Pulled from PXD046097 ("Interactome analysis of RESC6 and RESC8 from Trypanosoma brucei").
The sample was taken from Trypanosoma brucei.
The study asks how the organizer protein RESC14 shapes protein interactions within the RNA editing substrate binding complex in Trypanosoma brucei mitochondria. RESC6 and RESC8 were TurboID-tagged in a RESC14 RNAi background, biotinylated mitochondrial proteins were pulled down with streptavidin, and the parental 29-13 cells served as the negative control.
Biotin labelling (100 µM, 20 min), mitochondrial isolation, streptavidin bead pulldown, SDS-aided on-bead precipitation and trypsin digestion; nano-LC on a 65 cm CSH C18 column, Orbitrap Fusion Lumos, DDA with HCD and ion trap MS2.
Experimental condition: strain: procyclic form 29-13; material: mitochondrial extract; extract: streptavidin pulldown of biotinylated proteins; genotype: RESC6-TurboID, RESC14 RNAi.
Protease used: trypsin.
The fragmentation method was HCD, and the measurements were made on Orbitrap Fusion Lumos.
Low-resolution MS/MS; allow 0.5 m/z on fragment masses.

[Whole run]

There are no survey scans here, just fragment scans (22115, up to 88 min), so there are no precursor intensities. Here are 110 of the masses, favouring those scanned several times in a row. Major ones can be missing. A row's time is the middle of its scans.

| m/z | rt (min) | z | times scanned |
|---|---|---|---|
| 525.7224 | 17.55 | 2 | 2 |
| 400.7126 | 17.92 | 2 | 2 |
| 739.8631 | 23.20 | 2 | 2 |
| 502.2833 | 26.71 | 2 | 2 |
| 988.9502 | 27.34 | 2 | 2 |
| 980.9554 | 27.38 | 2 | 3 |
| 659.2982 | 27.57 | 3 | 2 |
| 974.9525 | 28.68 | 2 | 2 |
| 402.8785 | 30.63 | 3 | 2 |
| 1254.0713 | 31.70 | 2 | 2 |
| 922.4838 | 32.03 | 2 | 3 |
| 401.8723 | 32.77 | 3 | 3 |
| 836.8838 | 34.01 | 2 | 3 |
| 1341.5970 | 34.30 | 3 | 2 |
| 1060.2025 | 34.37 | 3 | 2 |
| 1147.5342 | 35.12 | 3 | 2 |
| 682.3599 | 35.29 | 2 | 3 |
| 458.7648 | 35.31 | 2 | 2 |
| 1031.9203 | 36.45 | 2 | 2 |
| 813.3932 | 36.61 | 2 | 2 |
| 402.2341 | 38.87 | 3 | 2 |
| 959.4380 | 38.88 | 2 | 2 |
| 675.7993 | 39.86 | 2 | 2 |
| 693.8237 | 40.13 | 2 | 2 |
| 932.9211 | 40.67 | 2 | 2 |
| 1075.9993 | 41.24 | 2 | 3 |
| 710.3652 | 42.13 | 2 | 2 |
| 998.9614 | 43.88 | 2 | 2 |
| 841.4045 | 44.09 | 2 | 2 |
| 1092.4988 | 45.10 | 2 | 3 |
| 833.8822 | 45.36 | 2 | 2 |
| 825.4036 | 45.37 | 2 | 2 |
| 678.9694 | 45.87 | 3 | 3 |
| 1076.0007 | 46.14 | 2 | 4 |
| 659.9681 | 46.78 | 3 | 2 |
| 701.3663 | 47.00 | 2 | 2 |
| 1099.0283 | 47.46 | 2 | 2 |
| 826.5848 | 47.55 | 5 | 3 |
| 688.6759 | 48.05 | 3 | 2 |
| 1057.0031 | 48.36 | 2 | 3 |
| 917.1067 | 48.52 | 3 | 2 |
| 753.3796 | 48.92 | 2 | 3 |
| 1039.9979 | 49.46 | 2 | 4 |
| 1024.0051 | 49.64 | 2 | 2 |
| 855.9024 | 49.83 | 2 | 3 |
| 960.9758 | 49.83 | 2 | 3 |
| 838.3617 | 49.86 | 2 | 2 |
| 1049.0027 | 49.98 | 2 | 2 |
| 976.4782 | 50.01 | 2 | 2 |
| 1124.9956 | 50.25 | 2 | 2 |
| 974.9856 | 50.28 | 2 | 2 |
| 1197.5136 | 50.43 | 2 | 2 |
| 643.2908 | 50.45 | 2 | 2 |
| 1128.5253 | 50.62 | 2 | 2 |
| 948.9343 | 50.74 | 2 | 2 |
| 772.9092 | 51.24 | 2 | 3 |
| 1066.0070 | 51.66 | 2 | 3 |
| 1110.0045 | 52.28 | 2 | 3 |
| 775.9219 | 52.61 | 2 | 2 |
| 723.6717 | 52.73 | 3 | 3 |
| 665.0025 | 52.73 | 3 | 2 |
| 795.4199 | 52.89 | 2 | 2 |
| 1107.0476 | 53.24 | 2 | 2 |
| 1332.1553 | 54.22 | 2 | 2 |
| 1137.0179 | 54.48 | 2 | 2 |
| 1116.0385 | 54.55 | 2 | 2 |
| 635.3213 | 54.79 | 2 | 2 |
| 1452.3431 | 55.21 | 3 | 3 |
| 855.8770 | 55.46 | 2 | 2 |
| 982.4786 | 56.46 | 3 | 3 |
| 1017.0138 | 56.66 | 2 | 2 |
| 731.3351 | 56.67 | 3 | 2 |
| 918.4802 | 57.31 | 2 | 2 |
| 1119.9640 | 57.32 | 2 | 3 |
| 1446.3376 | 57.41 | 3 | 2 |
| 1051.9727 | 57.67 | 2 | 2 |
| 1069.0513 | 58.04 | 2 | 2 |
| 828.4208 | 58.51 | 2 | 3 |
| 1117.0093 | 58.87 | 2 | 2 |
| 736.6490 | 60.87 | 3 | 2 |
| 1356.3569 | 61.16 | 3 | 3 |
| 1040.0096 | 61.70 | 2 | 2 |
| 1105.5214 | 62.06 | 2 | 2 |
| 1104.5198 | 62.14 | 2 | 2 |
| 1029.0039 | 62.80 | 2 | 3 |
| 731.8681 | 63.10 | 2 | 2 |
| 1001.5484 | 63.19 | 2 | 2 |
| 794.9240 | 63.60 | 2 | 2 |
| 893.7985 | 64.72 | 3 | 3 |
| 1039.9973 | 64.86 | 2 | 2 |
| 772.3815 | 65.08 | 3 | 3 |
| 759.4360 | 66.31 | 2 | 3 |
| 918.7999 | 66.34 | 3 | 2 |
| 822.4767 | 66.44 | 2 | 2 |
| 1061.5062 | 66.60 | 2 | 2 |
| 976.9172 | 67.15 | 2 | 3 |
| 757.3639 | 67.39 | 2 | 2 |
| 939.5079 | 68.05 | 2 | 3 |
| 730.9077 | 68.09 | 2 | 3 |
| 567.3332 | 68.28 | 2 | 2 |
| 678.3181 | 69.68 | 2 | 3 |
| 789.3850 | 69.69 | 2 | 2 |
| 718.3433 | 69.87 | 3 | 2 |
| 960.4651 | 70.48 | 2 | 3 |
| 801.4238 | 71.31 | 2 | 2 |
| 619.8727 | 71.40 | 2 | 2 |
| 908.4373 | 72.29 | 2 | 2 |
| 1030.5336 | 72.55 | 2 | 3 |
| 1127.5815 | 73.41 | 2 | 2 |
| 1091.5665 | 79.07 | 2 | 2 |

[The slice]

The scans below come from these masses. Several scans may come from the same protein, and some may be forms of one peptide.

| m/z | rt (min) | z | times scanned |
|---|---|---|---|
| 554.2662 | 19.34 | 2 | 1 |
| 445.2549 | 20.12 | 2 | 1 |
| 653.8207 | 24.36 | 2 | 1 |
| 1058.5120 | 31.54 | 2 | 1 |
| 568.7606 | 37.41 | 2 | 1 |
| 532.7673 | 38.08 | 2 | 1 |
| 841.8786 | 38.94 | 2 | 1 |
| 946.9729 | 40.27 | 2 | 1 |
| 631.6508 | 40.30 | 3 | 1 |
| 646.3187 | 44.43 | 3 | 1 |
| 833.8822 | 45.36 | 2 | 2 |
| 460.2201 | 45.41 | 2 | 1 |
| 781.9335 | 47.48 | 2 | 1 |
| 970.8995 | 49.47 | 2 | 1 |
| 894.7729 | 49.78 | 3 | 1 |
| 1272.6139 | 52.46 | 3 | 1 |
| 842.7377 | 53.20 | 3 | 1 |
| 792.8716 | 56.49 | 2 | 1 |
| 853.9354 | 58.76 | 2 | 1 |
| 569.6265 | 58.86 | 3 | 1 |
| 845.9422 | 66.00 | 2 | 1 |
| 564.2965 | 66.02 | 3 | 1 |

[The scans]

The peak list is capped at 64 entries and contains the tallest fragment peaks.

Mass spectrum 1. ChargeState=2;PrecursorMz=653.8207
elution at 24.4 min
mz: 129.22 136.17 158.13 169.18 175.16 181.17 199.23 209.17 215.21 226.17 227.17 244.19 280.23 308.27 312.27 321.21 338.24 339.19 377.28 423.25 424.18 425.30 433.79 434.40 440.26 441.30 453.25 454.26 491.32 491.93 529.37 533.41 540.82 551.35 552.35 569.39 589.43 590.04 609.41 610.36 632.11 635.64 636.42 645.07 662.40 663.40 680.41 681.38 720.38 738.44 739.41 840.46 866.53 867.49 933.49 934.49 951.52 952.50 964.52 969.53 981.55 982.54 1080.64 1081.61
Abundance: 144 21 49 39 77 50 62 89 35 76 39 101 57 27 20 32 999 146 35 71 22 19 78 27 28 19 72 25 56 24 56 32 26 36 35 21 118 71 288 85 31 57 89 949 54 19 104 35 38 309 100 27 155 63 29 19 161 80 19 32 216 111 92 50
Annotated peaks: y1 +R 175.16, y2 +Y 338.24, y3 +D 453.25, y5 +GV 609.41, y6 +E 738.44, y7 +K 866.53, y7 2+ 433.79, y8 +D 981.55, y8 2+ 491.32, y9 +V 1080.64, y9 2+ 540.82, y10 2+ +P 589.43, b2 +EP 227.17, b5 +VDK 569.39, b9 969.53, y1-NH3 158.13, y2-NH3 321.21, y6-H2O 720.38, y8-NH3 964.52, b2-H2O 209.17, b3-H2O 308.27, b4-H2O 423.25, b5-H2O 551.35, b6-H2O 680.41, b9-H2O 951.52, a2 199.23, parent-H2O 2+ 645.07, Imm-Y 136.17, b4-H2O 13C 424.18, y3 13C 454.26, y5 13C 610.36, y6 13C 739.41, y7 13C 867.49, y8 13C 982.54, y9 13C 1081.61
Likeliest peptide: EPVDKEGVDYR (confidence 99%)

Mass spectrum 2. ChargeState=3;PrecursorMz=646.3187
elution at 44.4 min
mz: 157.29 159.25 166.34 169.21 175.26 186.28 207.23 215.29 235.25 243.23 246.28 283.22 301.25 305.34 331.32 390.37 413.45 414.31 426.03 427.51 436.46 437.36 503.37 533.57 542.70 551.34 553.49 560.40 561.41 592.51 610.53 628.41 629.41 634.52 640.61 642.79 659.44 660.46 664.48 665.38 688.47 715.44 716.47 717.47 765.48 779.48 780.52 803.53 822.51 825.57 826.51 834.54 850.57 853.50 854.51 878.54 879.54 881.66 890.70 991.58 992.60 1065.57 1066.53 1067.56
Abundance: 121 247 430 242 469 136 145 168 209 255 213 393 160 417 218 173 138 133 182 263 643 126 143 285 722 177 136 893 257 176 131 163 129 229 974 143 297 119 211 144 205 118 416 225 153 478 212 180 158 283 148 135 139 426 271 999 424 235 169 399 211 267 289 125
Annotated peaks: y1 +R 175.26, y2 +R 331.32, y2 2+ 166.34, y4 2+ +YD 305.34, y6 2+ +FD 436.46, y8 2+ +PD 542.70, y13 2+ 890.70, b4 553.49, b5 +Y 716.47, b6 +H 853.50, b6 2+ 427.51, b8 +PD 1065.57, b10 2+ +FD 664.48, b12 2+ +YD 803.53, b8 2+ or y8-H2O 2+ 533.57, b13 2+ or y13-H2O 2+ 881.66, Imm-W 159.25, b5 13C 717.47, b6 13C 854.51
Likeliest peptide: RLPWYHPDFDYDRR via the M+1 peak (confidence 99%)

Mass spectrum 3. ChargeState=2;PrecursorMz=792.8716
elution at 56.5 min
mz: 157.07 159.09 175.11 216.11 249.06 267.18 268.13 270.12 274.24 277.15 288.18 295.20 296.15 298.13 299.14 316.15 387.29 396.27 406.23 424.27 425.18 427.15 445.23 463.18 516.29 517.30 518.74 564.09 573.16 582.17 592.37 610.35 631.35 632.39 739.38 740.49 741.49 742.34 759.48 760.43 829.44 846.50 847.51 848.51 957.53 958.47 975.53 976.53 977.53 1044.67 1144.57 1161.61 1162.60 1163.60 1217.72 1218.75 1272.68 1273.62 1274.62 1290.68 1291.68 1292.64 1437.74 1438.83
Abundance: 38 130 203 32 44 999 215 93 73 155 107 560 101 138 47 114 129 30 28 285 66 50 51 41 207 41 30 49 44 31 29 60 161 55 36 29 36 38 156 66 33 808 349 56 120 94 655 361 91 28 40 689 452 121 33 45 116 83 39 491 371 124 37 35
Annotated peaks: y1 +R 175.11, y2 +V 274.24, y3 +L 387.29, y4 +E 516.29, y5 +D 631.35, y6 +Q 759.48, y7 +S 846.50, y8 +E 975.53, y9 +W 1161.61, y10 +E 1290.68, y11 +F 1437.74, b2 +FF 295.20, b3 +E 424.27, b4 +W 610.35, b5 +E 739.38, y1-H2O 157.07, y6-H2O 741.49, y6-NH3 742.34, y7-NH3 829.44, y8-H2O 957.53, y9-NH3 1144.57, y10-H2O 1272.68, b2-H2O 277.15, b3-H2O 406.23, b4-H2O 592.37, a2 267.18, a3 396.27, Imm-W 159.09, b3 13C 425.18, y4 13C 517.30, y5 13C 632.39, y6 13C 760.43, y7 13C 847.51, y8 13C 976.53, y9 13C 1162.60, y10 13C 1291.68, y11 13C 1438.83
Likeliest peptide: FFEWESQDELVR (confidence 99%)

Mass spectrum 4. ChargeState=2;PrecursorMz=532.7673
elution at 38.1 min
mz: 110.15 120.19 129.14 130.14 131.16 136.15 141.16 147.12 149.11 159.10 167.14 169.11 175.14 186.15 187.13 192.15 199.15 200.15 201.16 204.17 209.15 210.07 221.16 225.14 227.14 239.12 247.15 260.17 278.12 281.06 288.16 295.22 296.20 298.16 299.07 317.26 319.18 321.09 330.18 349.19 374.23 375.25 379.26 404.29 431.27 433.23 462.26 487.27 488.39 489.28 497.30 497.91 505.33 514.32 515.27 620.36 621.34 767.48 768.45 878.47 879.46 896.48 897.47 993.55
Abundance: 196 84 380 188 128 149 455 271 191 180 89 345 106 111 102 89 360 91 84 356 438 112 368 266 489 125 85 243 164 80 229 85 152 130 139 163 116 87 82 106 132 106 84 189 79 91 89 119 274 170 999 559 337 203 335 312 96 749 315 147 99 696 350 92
Annotated peaks: y1 +K 147.12, y2 +G 204.17, y3 +L 317.26, y4 +S 404.29, y5 +T 505.33, y6 +D 620.36, y7 +F 767.48, y8 +E 896.48, y9 +P 993.55, y9 2+ 497.30, b2 +AP 169.11, b3 +E 298.16, b8 2+ 431.27, y1-H2O 129.14, y2-H2O 186.15, y5-H2O 487.27, y8-H2O 878.47, a2 141.16, Imm-F 120.19, y6 13C 621.34, y7 13C 768.45, y8 13C 897.47
Likeliest peptide: APEFDTSLGK (confidence 99%)

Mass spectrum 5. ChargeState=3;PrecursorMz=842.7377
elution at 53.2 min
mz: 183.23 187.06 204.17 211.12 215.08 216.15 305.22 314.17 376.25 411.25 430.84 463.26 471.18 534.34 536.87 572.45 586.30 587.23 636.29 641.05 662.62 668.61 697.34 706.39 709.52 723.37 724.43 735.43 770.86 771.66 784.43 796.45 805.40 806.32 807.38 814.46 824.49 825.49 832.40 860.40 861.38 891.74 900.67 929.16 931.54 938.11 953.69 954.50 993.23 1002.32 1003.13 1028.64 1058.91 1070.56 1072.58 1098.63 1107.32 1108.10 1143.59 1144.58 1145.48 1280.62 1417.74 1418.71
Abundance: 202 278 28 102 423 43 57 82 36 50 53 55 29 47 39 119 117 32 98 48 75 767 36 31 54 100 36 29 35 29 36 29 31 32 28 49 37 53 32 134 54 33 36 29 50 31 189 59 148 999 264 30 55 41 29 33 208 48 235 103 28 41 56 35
Annotated peaks: y2 +GK 204.17, y3 +T 305.22, y4 +A 376.25, y5 +S 463.26, y6 +A 534.34, y7 +Y 697.34, y8 +S 784.43, y9 +F 931.54, y11 +PD 1143.59, y11 2+ 572.45, y12 +H 1280.62, y12 2+ 641.05, y13 +H 1417.74, y13 2+ 709.52, y17 2+ 953.69, y17 3+ 636.29, y18 2+ +P 1002.32, y18 3+ 668.61, y20 2+ +PL 1107.32, b2 +DV 215.08, b3 +V 314.17, b4 +P 411.25, y18-H2O 2+ 993.23, a2 or y2-NH3 187.06, y11 13C 1144.58, y13 13C 1418.71
Likeliest peptide: DVVPLPPFEDHHPDFSYASATGK (confidence 99%)

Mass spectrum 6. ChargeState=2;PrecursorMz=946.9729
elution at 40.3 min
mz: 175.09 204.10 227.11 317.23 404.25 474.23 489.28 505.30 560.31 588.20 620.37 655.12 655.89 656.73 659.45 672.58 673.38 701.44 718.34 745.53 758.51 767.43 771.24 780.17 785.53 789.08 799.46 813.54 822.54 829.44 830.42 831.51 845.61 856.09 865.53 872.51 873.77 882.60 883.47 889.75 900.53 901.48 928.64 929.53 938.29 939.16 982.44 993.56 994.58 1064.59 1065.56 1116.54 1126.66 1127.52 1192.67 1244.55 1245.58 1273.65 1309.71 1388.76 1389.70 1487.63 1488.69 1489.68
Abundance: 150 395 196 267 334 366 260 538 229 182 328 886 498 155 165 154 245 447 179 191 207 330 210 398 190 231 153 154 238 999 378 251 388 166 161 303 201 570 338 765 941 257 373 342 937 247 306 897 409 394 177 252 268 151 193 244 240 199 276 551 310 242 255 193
Against scan 4, this peptide measures about 828.41 Da heavier. The peaks in common include scan 4's y2, y3, y4, y5, y6, y7 and y9. Moved by the same mass, divided by the ion's charge: scan 4's b3 to 1126.66 (b10 here), b8 2+ to 845.61 (b15 2+ here).
Annotated peaks: y2 +GK 204.10, y3 +L 317.23, y4 +S 404.25, y5 +T 505.30, y6 +D 620.37, y7 +F 767.43, y9 +PE 993.56, y10 +A 1064.59, y11 +K 1192.67, y16 2+ 889.75, b4 474.23, b5 +N 588.20, b6 +L 701.44, b7 +K 829.44, b8 +A 900.53, b10 +PE 1126.66, b11 +F 1273.65, b12 +D 1388.76, b13 2+ +T 745.53, b14 2+ +S 789.08, b15 2+ +L 845.61, a5 560.31, a6 673.38, parent-H2O 2+ 938.29, b7 13C 830.42, b8 13C 901.48, y9 13C 994.58, y10 13C 1065.56, b10 13C 1127.52, b12 13C 1389.70
Likeliest peptide: DRSDNLKAPEFDTSLGK (confidence 99%)

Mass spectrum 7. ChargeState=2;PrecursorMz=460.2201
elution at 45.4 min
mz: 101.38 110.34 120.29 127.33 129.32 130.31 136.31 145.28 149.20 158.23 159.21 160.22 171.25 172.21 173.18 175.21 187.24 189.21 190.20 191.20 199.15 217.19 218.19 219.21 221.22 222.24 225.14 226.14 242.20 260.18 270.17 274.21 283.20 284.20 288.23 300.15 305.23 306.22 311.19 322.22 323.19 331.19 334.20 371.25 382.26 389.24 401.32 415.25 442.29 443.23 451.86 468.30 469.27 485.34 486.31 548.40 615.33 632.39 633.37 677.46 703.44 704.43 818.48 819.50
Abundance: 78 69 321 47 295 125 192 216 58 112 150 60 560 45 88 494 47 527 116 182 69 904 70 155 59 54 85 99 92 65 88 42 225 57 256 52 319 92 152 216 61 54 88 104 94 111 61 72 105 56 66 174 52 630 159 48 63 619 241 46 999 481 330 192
Annotated peaks: y1 +R 175.21, y2 +F 322.22, y3 +Y 485.34, y4 +F 632.39, y5 +A 703.44, y6 +D 818.48, b2 +TD 217.19, b3 +A 288.23, y1-NH3 158.23, y2-NH3 305.23, y3-NH3 468.30, y4-NH3 615.33, b2-H2O 199.15, b3-H2O 270.17, a2 189.21, a3 260.18, Imm-F 120.29, y3-NH3 13C 469.27, y3 13C 486.31, y4 13C 633.37, y5 13C 704.43, y6 13C 819.50
Likeliest peptide: TDAFYFR (confidence 99%)

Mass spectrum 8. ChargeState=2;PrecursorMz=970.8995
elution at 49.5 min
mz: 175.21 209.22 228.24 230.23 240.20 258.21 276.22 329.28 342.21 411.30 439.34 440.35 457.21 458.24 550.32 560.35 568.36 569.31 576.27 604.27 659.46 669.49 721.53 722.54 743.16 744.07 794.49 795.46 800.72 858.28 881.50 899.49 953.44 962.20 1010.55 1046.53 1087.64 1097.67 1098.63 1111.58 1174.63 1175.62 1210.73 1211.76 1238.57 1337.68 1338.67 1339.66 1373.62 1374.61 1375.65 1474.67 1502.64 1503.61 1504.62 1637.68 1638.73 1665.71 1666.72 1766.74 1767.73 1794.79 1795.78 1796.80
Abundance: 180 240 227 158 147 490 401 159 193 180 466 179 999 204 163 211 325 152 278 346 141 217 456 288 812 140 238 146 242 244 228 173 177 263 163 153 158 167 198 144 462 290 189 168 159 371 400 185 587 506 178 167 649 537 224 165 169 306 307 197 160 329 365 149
Annotated peaks: y2 +EK 276.22, y3 +Y 439.34, y4 +E 568.36, y8 1087.64, y9 +S 1174.63, y10 +Y 1337.68, y10 2+ 669.49, y11 2+ +F 743.16, y12 2+ +D 800.72, y13 2+ +D 858.28, b3 +[Gln->pyro-Glu]-QDD 342.21, b4 +D 457.21, b5 +F 604.27, b9 1111.58, b11 +FD 1373.62, b12 +E 1502.64, b13 +Y 1665.71, b14 +E 1794.79, y2-H2O 258.21, y4-H2O 550.32, b2-H2O 209.22, a5 576.27, a12 1474.67, a13 1637.68, a14 1766.74, parent-H2O 2+ 962.20, y3 13C 440.35, b4 13C 458.24, y4 13C 569.31, y9 13C 1175.62, b11 13C 1374.61, b12 13C 1503.61, b13 13C 1666.72, b14 13C 1795.78
Likeliest peptide: [Gln->pyro-Glu]-QDDDFYSTRFDEYEK (confidence 99%)

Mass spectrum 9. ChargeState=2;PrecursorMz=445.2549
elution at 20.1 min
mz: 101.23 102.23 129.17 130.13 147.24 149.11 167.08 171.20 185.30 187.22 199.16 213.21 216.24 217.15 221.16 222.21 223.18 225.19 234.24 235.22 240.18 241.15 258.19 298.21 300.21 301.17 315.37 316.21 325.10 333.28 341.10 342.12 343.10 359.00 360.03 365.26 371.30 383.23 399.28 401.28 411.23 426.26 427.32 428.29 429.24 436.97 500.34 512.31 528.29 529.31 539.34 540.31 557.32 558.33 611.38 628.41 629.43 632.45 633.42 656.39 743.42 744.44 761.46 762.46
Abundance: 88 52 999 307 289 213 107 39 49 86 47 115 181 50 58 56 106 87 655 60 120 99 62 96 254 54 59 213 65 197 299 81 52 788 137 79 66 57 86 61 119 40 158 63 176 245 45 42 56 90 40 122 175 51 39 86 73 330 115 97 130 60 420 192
Annotated peaks: y1 +K 147.24, y2 +S 234.24, y3 +V 333.28, y6 +GEL 632.45, y7 +E 761.46, b2 +KE 258.19, b5 +GEL 557.32, b6 +V 656.39, b7 +S 743.42, y1-H2O 129.17, y2-H2O 216.24, y3-NH3 316.21, b2-H2O 240.18, b3-NH3 298.21, b4-H2O 426.26, b4-NH3 427.32, b5-H2O 539.34, b5-NH3 540.31, a1 101.23, a5 529.31, a6 628.41, y6 13C 633.42, y7 13C 762.46
Likeliest peptide: KEGELVSK (confidence 99%)

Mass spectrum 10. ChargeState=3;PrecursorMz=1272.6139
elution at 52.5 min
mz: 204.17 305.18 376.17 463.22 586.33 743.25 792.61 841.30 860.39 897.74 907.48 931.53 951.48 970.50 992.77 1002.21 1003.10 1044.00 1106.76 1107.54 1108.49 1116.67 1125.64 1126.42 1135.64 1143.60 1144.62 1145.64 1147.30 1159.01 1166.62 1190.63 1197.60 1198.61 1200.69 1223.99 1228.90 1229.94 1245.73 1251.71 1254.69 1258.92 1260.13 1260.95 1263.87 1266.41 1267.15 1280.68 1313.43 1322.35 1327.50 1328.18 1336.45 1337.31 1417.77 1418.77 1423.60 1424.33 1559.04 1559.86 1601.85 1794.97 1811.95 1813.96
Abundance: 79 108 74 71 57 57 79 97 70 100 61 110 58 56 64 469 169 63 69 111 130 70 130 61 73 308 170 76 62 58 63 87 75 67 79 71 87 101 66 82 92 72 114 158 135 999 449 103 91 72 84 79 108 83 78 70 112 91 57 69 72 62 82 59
Annotated peaks: y2 +GK 204.17, y3 +T 305.18, y4 +A 376.17, y5 +S 463.22, y9 931.53, y11 +PD 1143.60, y12 +H 1280.68, y13 +H 1417.77, y18 2+ 1002.21, y23 2+ 1263.87, y25 2+ +YR 1423.60, y28 2+ +GVD 1559.04, b14 1601.85, b16 +PL 1811.95, b22 2+ 1267.15, b23 2+ +H 1336.45, y23-H2O 2+ 1254.69, b9-H2O 951.48, b16-H2O 2+ 897.74, y11-H2O or y30 3+ 1125.64, parent-H2O 3+ 1266.41, y11 13C 1144.62, y13 13C 1418.77
Likeliest peptide: EPVDKEGVDYRDVVPLPPFEDHHPDFSYASATGK via the M+2 peak (confidence 90%)

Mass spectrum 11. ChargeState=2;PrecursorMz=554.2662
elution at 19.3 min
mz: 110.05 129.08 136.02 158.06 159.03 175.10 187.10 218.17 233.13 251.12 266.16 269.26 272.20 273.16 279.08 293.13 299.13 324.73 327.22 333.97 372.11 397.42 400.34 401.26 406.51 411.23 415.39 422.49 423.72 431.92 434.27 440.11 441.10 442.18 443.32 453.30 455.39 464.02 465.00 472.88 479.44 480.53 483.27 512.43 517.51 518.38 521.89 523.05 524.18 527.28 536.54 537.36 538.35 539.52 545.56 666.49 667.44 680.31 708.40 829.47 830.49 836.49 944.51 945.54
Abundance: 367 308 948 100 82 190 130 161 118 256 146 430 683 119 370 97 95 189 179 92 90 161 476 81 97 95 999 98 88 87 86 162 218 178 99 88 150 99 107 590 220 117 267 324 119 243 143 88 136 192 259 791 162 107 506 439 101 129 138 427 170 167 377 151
Annotated peaks: y1 +R 175.10, y2 +P 272.20, y3 +K 400.34, y4 +H 537.36, y4 2+ 269.26, y5 +E 666.49, y6 +Y 829.47, y6 2+ 415.39, y7 +D 944.51, y7 2+ 472.88, b2 +YD 279.08, b3 +Y 442.18, b5 +EH 708.40, b6 +K 836.49, a2 251.12, a5 680.31, parent-H2O 2+ 545.56, Imm-H 110.05, y3 13C 401.26, y4 13C 538.35, y5 13C 667.44, y6 13C 830.49, y7 13C 945.54
Likeliest peptide: YDYEHKPR (confidence 99%)

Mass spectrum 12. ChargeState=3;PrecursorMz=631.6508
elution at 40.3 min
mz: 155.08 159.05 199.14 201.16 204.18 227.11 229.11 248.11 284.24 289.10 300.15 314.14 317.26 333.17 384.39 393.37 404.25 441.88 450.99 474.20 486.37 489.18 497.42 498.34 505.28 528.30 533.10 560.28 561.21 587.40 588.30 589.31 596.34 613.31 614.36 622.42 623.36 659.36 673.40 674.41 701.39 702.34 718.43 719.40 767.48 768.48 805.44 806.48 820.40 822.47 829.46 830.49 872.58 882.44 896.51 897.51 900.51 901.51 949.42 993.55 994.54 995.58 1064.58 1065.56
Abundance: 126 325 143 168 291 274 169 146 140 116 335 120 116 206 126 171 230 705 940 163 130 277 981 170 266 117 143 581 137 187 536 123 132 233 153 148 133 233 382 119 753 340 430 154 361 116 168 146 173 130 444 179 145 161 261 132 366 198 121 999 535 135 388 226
The same neutral mass as scan 6, in a different charge state and at about the same time. The peaks in common include scan 6's b8, y2, y3, y4, y5, y7, y9 and y10.
Annotated peaks: y2 +GK 204.18, y3 +L 317.26, y4 +S 404.25, y5 +T 505.28, y7 +FD 767.48, y7 2+ 384.39, y8 +E 896.51, y9 +P 993.55, y9 2+ 497.42, y10 +A 1064.58, y10 2+ 533.10, b4 474.20, b5 +N 588.30, b6 +L 701.39, b7 +K 829.46, b8 +A 900.51, b8 2+ 450.99, b8-H2O 2+ 441.88, a6 673.40, b5 13C 589.31, b6 13C 702.34, y7 13C 768.48, b7 13C 830.49, y8 13C 897.51, b8 13C 901.51, y9 13C 994.54, y10 13C 1065.56
Likeliest peptide: DRSDNLKAPEFDTSLGK (confidence 99%)

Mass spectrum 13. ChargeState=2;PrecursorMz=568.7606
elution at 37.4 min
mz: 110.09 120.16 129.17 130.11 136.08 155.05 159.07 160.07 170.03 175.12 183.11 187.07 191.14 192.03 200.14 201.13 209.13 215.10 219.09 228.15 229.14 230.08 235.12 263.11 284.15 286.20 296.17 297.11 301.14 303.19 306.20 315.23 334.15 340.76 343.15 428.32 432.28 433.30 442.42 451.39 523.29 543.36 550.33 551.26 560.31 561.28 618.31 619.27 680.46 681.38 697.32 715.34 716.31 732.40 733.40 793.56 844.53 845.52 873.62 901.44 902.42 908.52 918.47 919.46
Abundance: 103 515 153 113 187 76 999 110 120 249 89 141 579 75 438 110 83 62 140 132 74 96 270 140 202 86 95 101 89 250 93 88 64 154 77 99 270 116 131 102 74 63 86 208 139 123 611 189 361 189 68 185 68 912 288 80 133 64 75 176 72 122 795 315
Annotated peaks: y1 +R 175.12, y2 +Q 303.19, y3 +E 432.28, y4 +E 561.28, y5 +G 618.31, y6 +N 732.40, y7 +W 918.47, b2 +AF 219.09, y2-NH3 286.20, y4-H2O 543.36, y6-NH3 715.34, y7-NH3 901.44, a2 191.14, Imm-F 120.16, Imm-W 159.07, y5 13C 619.27, y6-NH3 13C 716.31, y6 13C 733.40, y7-NH3 13C 902.42, y7 13C 919.46
Likeliest peptide: AFWNGEEQR (confidence 99%)

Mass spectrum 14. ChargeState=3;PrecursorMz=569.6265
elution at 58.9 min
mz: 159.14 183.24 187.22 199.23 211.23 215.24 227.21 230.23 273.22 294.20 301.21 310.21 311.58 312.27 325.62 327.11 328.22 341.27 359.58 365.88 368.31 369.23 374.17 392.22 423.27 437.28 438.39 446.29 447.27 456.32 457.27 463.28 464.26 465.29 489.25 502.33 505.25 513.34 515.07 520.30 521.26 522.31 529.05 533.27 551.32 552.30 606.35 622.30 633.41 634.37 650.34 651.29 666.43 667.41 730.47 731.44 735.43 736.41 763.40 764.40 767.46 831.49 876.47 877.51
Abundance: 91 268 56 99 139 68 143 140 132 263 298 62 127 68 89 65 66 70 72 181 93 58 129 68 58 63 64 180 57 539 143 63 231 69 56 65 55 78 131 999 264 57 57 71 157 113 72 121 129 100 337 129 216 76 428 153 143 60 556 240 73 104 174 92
Annotated peaks: y2 +M[Oxidation]K 294.20, y3 +E 423.27, y4 +P 520.30, y5 +L 633.41, y6 +P 730.47, y6 2+ 365.88, y7 +T 831.49, b2 +HY 301.21, b3 +Y 464.26, b4 +W 650.34, b4 2+ 325.62, b5 +L 763.40, b6 +L 876.47, b7 2+ +T 489.25, y4-H2O 502.33, b3-H2O 446.29, a2 273.22, a5 735.43, y10 2+ or a4 622.30, Imm-W 159.14, b3-H2O 13C 447.27, b3 13C 465.29, y4 13C 521.26, b4 13C 651.29, y6 13C 731.44, b5 13C 764.40, b6 13C 877.51
Likeliest peptide: HYYWLLTPLPEM[Oxidation]K (confidence 99%)

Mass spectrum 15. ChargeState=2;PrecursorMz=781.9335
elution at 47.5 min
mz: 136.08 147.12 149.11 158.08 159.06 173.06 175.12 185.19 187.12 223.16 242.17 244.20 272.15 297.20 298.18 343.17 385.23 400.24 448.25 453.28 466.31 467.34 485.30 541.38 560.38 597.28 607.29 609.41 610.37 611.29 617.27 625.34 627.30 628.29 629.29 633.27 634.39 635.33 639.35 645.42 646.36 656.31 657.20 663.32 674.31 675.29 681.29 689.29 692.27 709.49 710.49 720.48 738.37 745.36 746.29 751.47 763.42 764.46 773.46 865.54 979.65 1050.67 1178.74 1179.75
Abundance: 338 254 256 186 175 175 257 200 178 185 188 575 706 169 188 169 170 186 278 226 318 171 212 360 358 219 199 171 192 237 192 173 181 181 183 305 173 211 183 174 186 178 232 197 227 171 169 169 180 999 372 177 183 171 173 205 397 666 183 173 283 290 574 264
Annotated peaks: y1 +K 147.12, y3 +VP 343.17, y5 +PT 541.38, y7 +PA 709.49, y9 +GV 865.54, y10 +N 979.65, y11 +A 1050.67, y13 +GA 1178.74, b2 +DG 173.06, b3 +V 272.15, b4 +I 385.23, b8-NH3 681.29, b9-NH3 738.37, a6 485.30, y2 or a3 244.20, y7 13C 710.49, y13 13C 1179.75
Likeliest peptide: DGVIGAANGVPAPTVPK (confidence 99%)

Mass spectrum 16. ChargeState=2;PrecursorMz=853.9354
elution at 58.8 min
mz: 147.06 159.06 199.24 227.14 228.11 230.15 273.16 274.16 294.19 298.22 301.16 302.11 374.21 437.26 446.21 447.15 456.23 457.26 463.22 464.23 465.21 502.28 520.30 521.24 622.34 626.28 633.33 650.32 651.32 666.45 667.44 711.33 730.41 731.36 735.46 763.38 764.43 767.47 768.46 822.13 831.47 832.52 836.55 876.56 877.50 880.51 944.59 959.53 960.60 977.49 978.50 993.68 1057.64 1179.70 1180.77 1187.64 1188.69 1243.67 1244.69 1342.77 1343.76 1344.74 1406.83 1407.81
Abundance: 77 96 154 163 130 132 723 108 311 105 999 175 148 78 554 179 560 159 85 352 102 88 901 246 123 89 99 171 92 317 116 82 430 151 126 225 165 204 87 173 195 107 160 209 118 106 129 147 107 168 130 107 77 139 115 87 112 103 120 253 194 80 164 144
The same neutral mass as scan 14, in a different charge state and at about the same time. Shared peaks include that scan's b4, b5, b6, y2, y4, y5, y6 and y7.
Annotated peaks: y1 +K 147.06, y2 +M[Oxidation] 294.19, y4 +PE 520.30, y5 +L 633.33, y6 +P 730.41, y7 +T 831.47, y8 +L 944.59, y9 +L 1057.64, y10 +W 1243.67, y11 +Y 1406.83, b2 +HY 301.16, b3 +Y 464.23, b4 +W 650.32, b5 +L 763.38, b6 +L 876.56, b7 +T 977.49, b9 +PL 1187.64, y4-H2O 502.28, b3-H2O 446.21, b7-H2O 959.53, a2 273.16, a5 735.46, a4 or y10 2+ 622.34, Imm-W 159.06, b3-H2O 13C 447.15, b3 13C 465.21, y4 13C 521.24, b4 13C 651.32, y6 13C 731.36, y7 13C 832.52, b6 13C 877.50, b7-H2O 13C 960.60, b7 13C 978.50, y11 13C 1407.81
Likeliest peptide: HYYWLLTPLPEM[Oxidation]K (confidence 99%)

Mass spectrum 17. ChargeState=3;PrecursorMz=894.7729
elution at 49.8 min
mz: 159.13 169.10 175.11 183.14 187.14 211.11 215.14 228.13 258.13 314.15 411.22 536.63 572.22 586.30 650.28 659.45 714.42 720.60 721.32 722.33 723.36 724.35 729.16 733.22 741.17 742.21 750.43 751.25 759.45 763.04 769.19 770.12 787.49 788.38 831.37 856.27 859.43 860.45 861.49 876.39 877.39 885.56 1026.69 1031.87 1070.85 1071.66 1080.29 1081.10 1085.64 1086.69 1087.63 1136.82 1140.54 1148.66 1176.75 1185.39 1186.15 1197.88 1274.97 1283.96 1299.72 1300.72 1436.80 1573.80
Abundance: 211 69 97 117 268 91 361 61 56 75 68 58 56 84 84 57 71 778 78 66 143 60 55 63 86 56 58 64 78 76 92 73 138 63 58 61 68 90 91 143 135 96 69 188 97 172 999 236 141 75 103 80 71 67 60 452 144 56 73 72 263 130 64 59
Against scan 5, the neutral mass is about 156.11 Da heavier. Shared peaks include that scan's b2, b3 and b4. Shifted by that mass, divided by the ion's charge: scan 5's y9 to 1087.63 (y10 here), y11 to 1299.72 (y12 here), y11 2+ to 650.28 (y12 2+ here), y12 to 1436.80 (y13 here), y13 to 1573.80 (y14 here).
Annotated peaks: y1 +R 175.11, y10 1087.63, y12 +PD 1299.72, y12 2+ 650.28, y13 +H 1436.80, y14 +H 1573.80, y14 2+ 787.49, y18 2+ 1031.87, y19 2+ +P 1080.29, y19 3+ 720.60, y20 2+ +L 1136.82, y21 2+ +P 1185.39, b2 +DV 215.14, b3 +V 314.15, b4 +P 411.22, b13 2+ 741.17, a2 187.14, y12 13C 1300.72
Likeliest peptide: DVVPLPPFEDHHPDFSYASATGKR (confidence 99%)

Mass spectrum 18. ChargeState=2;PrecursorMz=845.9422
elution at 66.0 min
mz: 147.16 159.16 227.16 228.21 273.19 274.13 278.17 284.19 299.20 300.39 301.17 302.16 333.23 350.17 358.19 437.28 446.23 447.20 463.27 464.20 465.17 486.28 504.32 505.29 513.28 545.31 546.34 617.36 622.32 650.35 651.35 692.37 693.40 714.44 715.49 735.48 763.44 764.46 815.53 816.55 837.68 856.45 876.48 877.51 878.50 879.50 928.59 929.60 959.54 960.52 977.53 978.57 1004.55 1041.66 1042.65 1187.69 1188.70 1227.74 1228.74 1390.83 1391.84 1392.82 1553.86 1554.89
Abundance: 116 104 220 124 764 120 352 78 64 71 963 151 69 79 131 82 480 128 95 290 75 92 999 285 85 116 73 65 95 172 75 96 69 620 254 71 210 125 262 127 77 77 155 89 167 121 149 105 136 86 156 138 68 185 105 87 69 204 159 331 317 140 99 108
Against scan 16, this peptide measures about 15.99 Da lighter. The peaks in common include scan 16's b2, b3, b4, b5, b6, b7, b9 and y1. Shifted by that mass: that scan's y2 to 278.17, y4 to 504.32, y5 to 617.36, y6 to 714.44, y7 to 815.53.
Annotated peaks: y1 +K 147.16, y2 +M 278.17, y4 +PE 504.32, y5 +L 617.36, y6 +P 714.44, y7 +T 815.53, y8 +L 928.59, y9 +L 1041.66, y10 +W 1227.74, y11 +Y 1390.83, y12 +Y 1553.86, b2 +HY 301.17, b3 +Y 464.20, b4 +W 650.35, b5 +L 763.44, b6 +L 876.48, b7 +T 977.53, b9 +PL 1187.69, y4-H2O 486.28, b2-NH3 284.19, b3-H2O 446.23, b7-H2O 959.54, a2 273.19, a4 622.32, a5 735.48, Imm-W 159.16, b3-H2O 13C 447.20, b3 13C 465.17, y4 13C 505.29, b4 13C 651.35, y6 13C 715.49, b5 13C 764.46, y7 13C 816.55, b6 13C 877.51, y8 13C 929.60, b7-H2O 13C 960.52, y9 13C 1042.65, b9 13C 1188.70, y10 13C 1228.74, y11 13C 1391.84, y12 13C 1554.89
Likeliest peptide: HYYWLLTPLPEMK (confidence 99%)

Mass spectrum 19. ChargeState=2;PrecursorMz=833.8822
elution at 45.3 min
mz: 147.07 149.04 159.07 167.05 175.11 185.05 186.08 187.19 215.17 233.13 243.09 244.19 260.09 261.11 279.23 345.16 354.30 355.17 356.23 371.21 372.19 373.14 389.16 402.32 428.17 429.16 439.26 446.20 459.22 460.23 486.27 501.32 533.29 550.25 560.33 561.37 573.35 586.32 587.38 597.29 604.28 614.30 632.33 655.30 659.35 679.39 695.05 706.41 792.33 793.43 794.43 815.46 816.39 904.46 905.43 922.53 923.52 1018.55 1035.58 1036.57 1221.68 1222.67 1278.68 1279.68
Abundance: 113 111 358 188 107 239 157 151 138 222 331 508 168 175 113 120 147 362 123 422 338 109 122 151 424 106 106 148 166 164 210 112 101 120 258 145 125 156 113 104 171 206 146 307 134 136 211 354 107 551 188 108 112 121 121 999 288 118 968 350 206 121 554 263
Annotated peaks: y1 +K 147.07, y2 +P 244.19, y4 +NQ 486.27, y6 +GY 706.41, y7 +S 793.43, y8 +E 922.53, y9 +I 1035.58, y10 +W 1221.68, y11 +G 1278.68, b2 +EM 261.11, b3 +Q 389.16, b4 +G 446.20, b5 +W 632.33, y3-H2O 354.30, y8-H2O 904.46, b2-H2O 243.09, b3-H2O 371.21, b4-H2O 428.17, b5-H2O 614.30, a2 233.13, a5 604.28, b9 or y9-NH3 1018.55, Imm-W 159.07, y7 13C 794.43, y8 13C 923.52, y9 13C 1036.57, y10 13C 1222.67, y11 13C 1279.68
Likeliest peptide: EMQGWIESGYNQPK (confidence 99%)

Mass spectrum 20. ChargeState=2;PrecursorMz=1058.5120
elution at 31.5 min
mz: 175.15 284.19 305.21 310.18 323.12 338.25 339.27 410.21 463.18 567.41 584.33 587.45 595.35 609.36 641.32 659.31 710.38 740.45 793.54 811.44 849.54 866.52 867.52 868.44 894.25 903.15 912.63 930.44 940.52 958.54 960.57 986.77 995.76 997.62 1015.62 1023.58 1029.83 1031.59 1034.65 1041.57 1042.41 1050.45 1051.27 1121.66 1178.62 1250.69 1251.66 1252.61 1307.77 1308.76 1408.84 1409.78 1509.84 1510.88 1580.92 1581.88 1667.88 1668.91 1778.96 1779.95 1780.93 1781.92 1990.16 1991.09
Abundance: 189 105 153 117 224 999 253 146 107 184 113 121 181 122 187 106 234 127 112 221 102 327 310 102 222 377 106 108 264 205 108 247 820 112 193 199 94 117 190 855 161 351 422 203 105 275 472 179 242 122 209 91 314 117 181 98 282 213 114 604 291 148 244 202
Relative to scan 1, the neutral mass is about 809.38 Da heavier. The peaks in common include scan 1's y1, y2, y5 and y7. Moved by the same mass: that scan's b9 to 1778.96 (b15 here).
Annotated peaks: y1 +R 175.15, y2 +Y 338.25, y5 +GVD 609.36, y7 +KE 866.52, b10 1250.69, b15 1778.96, y7-NH3 849.54, b6-NH3 793.54, parent-NH3 2+ 1050.45
Likeliest peptide: YNNYVREPVDKEGVDYR (confidence 90%)

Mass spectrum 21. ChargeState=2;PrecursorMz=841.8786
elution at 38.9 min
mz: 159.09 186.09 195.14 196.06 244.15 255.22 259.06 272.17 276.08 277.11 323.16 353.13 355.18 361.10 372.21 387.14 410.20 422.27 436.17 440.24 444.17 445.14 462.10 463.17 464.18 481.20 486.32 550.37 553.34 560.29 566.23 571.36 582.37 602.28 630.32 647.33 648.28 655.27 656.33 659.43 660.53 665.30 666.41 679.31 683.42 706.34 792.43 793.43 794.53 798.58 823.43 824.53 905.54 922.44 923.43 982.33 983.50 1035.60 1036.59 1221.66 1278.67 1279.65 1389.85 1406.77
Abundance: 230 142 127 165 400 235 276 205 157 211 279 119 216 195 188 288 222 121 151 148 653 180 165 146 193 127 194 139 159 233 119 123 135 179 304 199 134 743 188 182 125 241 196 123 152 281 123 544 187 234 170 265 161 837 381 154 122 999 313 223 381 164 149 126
Relative to scan 19, the neutral mass is about 15.99 Da heavier. The peaks in common include that scan's y2, y4, y6, y7, y8, y9, y10 and y11. Shifted by that mass: scan 19's b2 to 277.11, b4 to 462.10, b5 to 648.28.
Annotated peaks: y2 +PK 244.15, y3 +Q 372.21, y4 +N 486.32, y6 +GY 706.34, y7 +S 793.43, y8 +E 922.44, y9 +I 1035.60, y10 +W 1221.66, y11 +G 1278.67, y12 +Q 1406.77, b2 +EM[Oxidation] 277.11, b4 +QG 462.10, b5 +W 648.28, y3-NH3 355.18, b2-H2O 259.06, b3-H2O 387.14, b4-H2O 444.17, b5-H2O 630.32, Imm-W 159.09, y7 13C 794.53, y8 13C 923.43, y9 13C 1036.59, y11 13C 1279.65
Likeliest peptide: EM[Oxidation]QGWIESGYNQPK (confidence 99%)

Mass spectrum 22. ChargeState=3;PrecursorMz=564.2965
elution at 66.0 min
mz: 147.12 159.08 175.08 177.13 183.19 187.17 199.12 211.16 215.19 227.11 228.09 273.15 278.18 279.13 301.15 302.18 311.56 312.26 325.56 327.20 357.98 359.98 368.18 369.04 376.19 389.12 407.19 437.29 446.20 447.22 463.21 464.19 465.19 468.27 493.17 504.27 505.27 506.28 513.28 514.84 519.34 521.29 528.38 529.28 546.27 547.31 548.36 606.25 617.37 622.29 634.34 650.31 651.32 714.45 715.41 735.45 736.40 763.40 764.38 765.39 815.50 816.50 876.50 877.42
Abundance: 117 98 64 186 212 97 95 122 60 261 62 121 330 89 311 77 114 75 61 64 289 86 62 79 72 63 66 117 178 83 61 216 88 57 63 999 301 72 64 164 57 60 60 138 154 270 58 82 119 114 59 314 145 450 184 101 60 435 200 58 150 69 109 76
The same neutral mass as scan 18, at another charge and at about the same time. The peaks in common include scan 18's b5, b6, y1, y2, y4, y5, y6 and y7.
Annotated peaks: y1 +K 147.12, y2 +M 278.18, y3 +E 407.19, y4 +P 504.27, y5 +L 617.37, y6 +P 714.45, y6 2+ 357.98, y7 +T 815.50, y9 2+ +LL 521.29, b2 +HY 301.15, b3 +Y 464.19, b4 +W 650.31, b5 +L 763.40, b6 +L 876.50, b3-H2O 446.20, a2 273.15, a4 622.29, Imm-W 159.08, b3 13C 465.19, y4 13C 505.27, b4 13C 651.32, y6 13C 715.41, b5 13C 764.38, y7 13C 816.50, b6 13C 877.42
Likeliest peptide: HYYWLLTPLPEMK (confidence 99%)

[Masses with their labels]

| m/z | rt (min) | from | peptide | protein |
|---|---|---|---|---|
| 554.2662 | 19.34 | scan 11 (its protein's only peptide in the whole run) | YDYEHKPR | Tb04.26G5.310 (rests on one peptide) |
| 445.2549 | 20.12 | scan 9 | KEGELVSK | Complex 1 LYR protein domain-containing protein (Q388C0) |
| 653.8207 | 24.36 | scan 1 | EPVDKEGVDYR | Complex 1 LYR protein domain-containing protein (Q388C0) |
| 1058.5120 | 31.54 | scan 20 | YNNYVREPVDKEGVDYR | Complex 1 LYR protein domain-containing protein (Q388C0) |
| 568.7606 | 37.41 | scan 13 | AFWNGEEQR | Complex 1 LYR protein domain-containing protein (Q388C0) |
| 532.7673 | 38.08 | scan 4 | APEFDTSLGK | Complex 1 LYR protein domain-containing protein (Q388C0) |
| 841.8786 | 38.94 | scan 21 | EM[Oxidation]QGWIESGYNQPK | Complex 1 LYR protein domain-containing protein (Q388C0) |
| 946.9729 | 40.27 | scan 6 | DRSDNLKAPEFDTSLGK | Complex 1 LYR protein domain-containing protein (Q388C0) |
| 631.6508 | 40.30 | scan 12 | DRSDNLKAPEFDTSLGK | Complex 1 LYR protein domain-containing protein (Q388C0) |
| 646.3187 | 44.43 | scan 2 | RLPWYHPDFDYDRR via the M+1 peak | Complex 1 LYR protein domain-containing protein (Q388C0) |
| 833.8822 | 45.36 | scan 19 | EMQGWIESGYNQPK | Complex 1 LYR protein domain-containing protein (Q388C0) |
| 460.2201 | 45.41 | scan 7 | TDAFYFR | Complex 1 LYR protein domain-containing protein (Q388C0) |
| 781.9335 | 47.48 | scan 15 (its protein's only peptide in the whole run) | DGVIGAANGVPAPTVPK | Uncharacterized protein (Q384F9) (rests on one peptide) |
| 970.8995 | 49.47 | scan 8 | [Gln->pyro-Glu]-QDDDFYSTRFDEYEK | Complex 1 LYR protein domain-containing protein (Q388C0) |
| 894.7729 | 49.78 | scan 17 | DVVPLPPFEDHHPDFSYASATGKR | Complex 1 LYR protein domain-containing protein (Q388C0) |
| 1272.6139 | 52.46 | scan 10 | EPVDKEGVDYRDVVPLPPFEDHHPDFSYASATGK via the M+2 peak | Complex 1 LYR protein domain-containing protein (Q388C0) |
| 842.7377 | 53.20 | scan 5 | DVVPLPPFEDHHPDFSYASATGK | Complex 1 LYR protein domain-containing protein (Q388C0) |
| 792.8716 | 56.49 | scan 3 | FFEWESQDELVR | Complex 1 LYR protein domain-containing protein (Q388C0) |
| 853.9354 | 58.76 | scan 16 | HYYWLLTPLPEM[Oxidation]K | Complex 1 LYR protein domain-containing protein (Q388C0) |
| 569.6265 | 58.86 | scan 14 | HYYWLLTPLPEM[Oxidation]K | Complex 1 LYR protein domain-containing protein (Q388C0) |
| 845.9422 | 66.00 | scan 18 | HYYWLLTPLPEMK | Complex 1 LYR protein domain-containing protein (Q388C0) |
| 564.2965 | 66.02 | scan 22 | HYYWLLTPLPEMK | Complex 1 LYR protein domain-containing protein (Q388C0) |

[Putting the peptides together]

- Scans 1, 2, 3, 4, 5, 6, 7, 8, 9, 10, 12, 13, 14, 16, 17, 18, 19, 20, 21 and 22: 15 peptides of Complex 1 LYR protein domain-containing protein (Tb10.61.1790, Q388C0). These scans cover residues 85-92, 102-118, 134-174, 210-222, 268-279, 293-301, 374-387, 447-461, 478-484 and 559-572 of its 713 residues.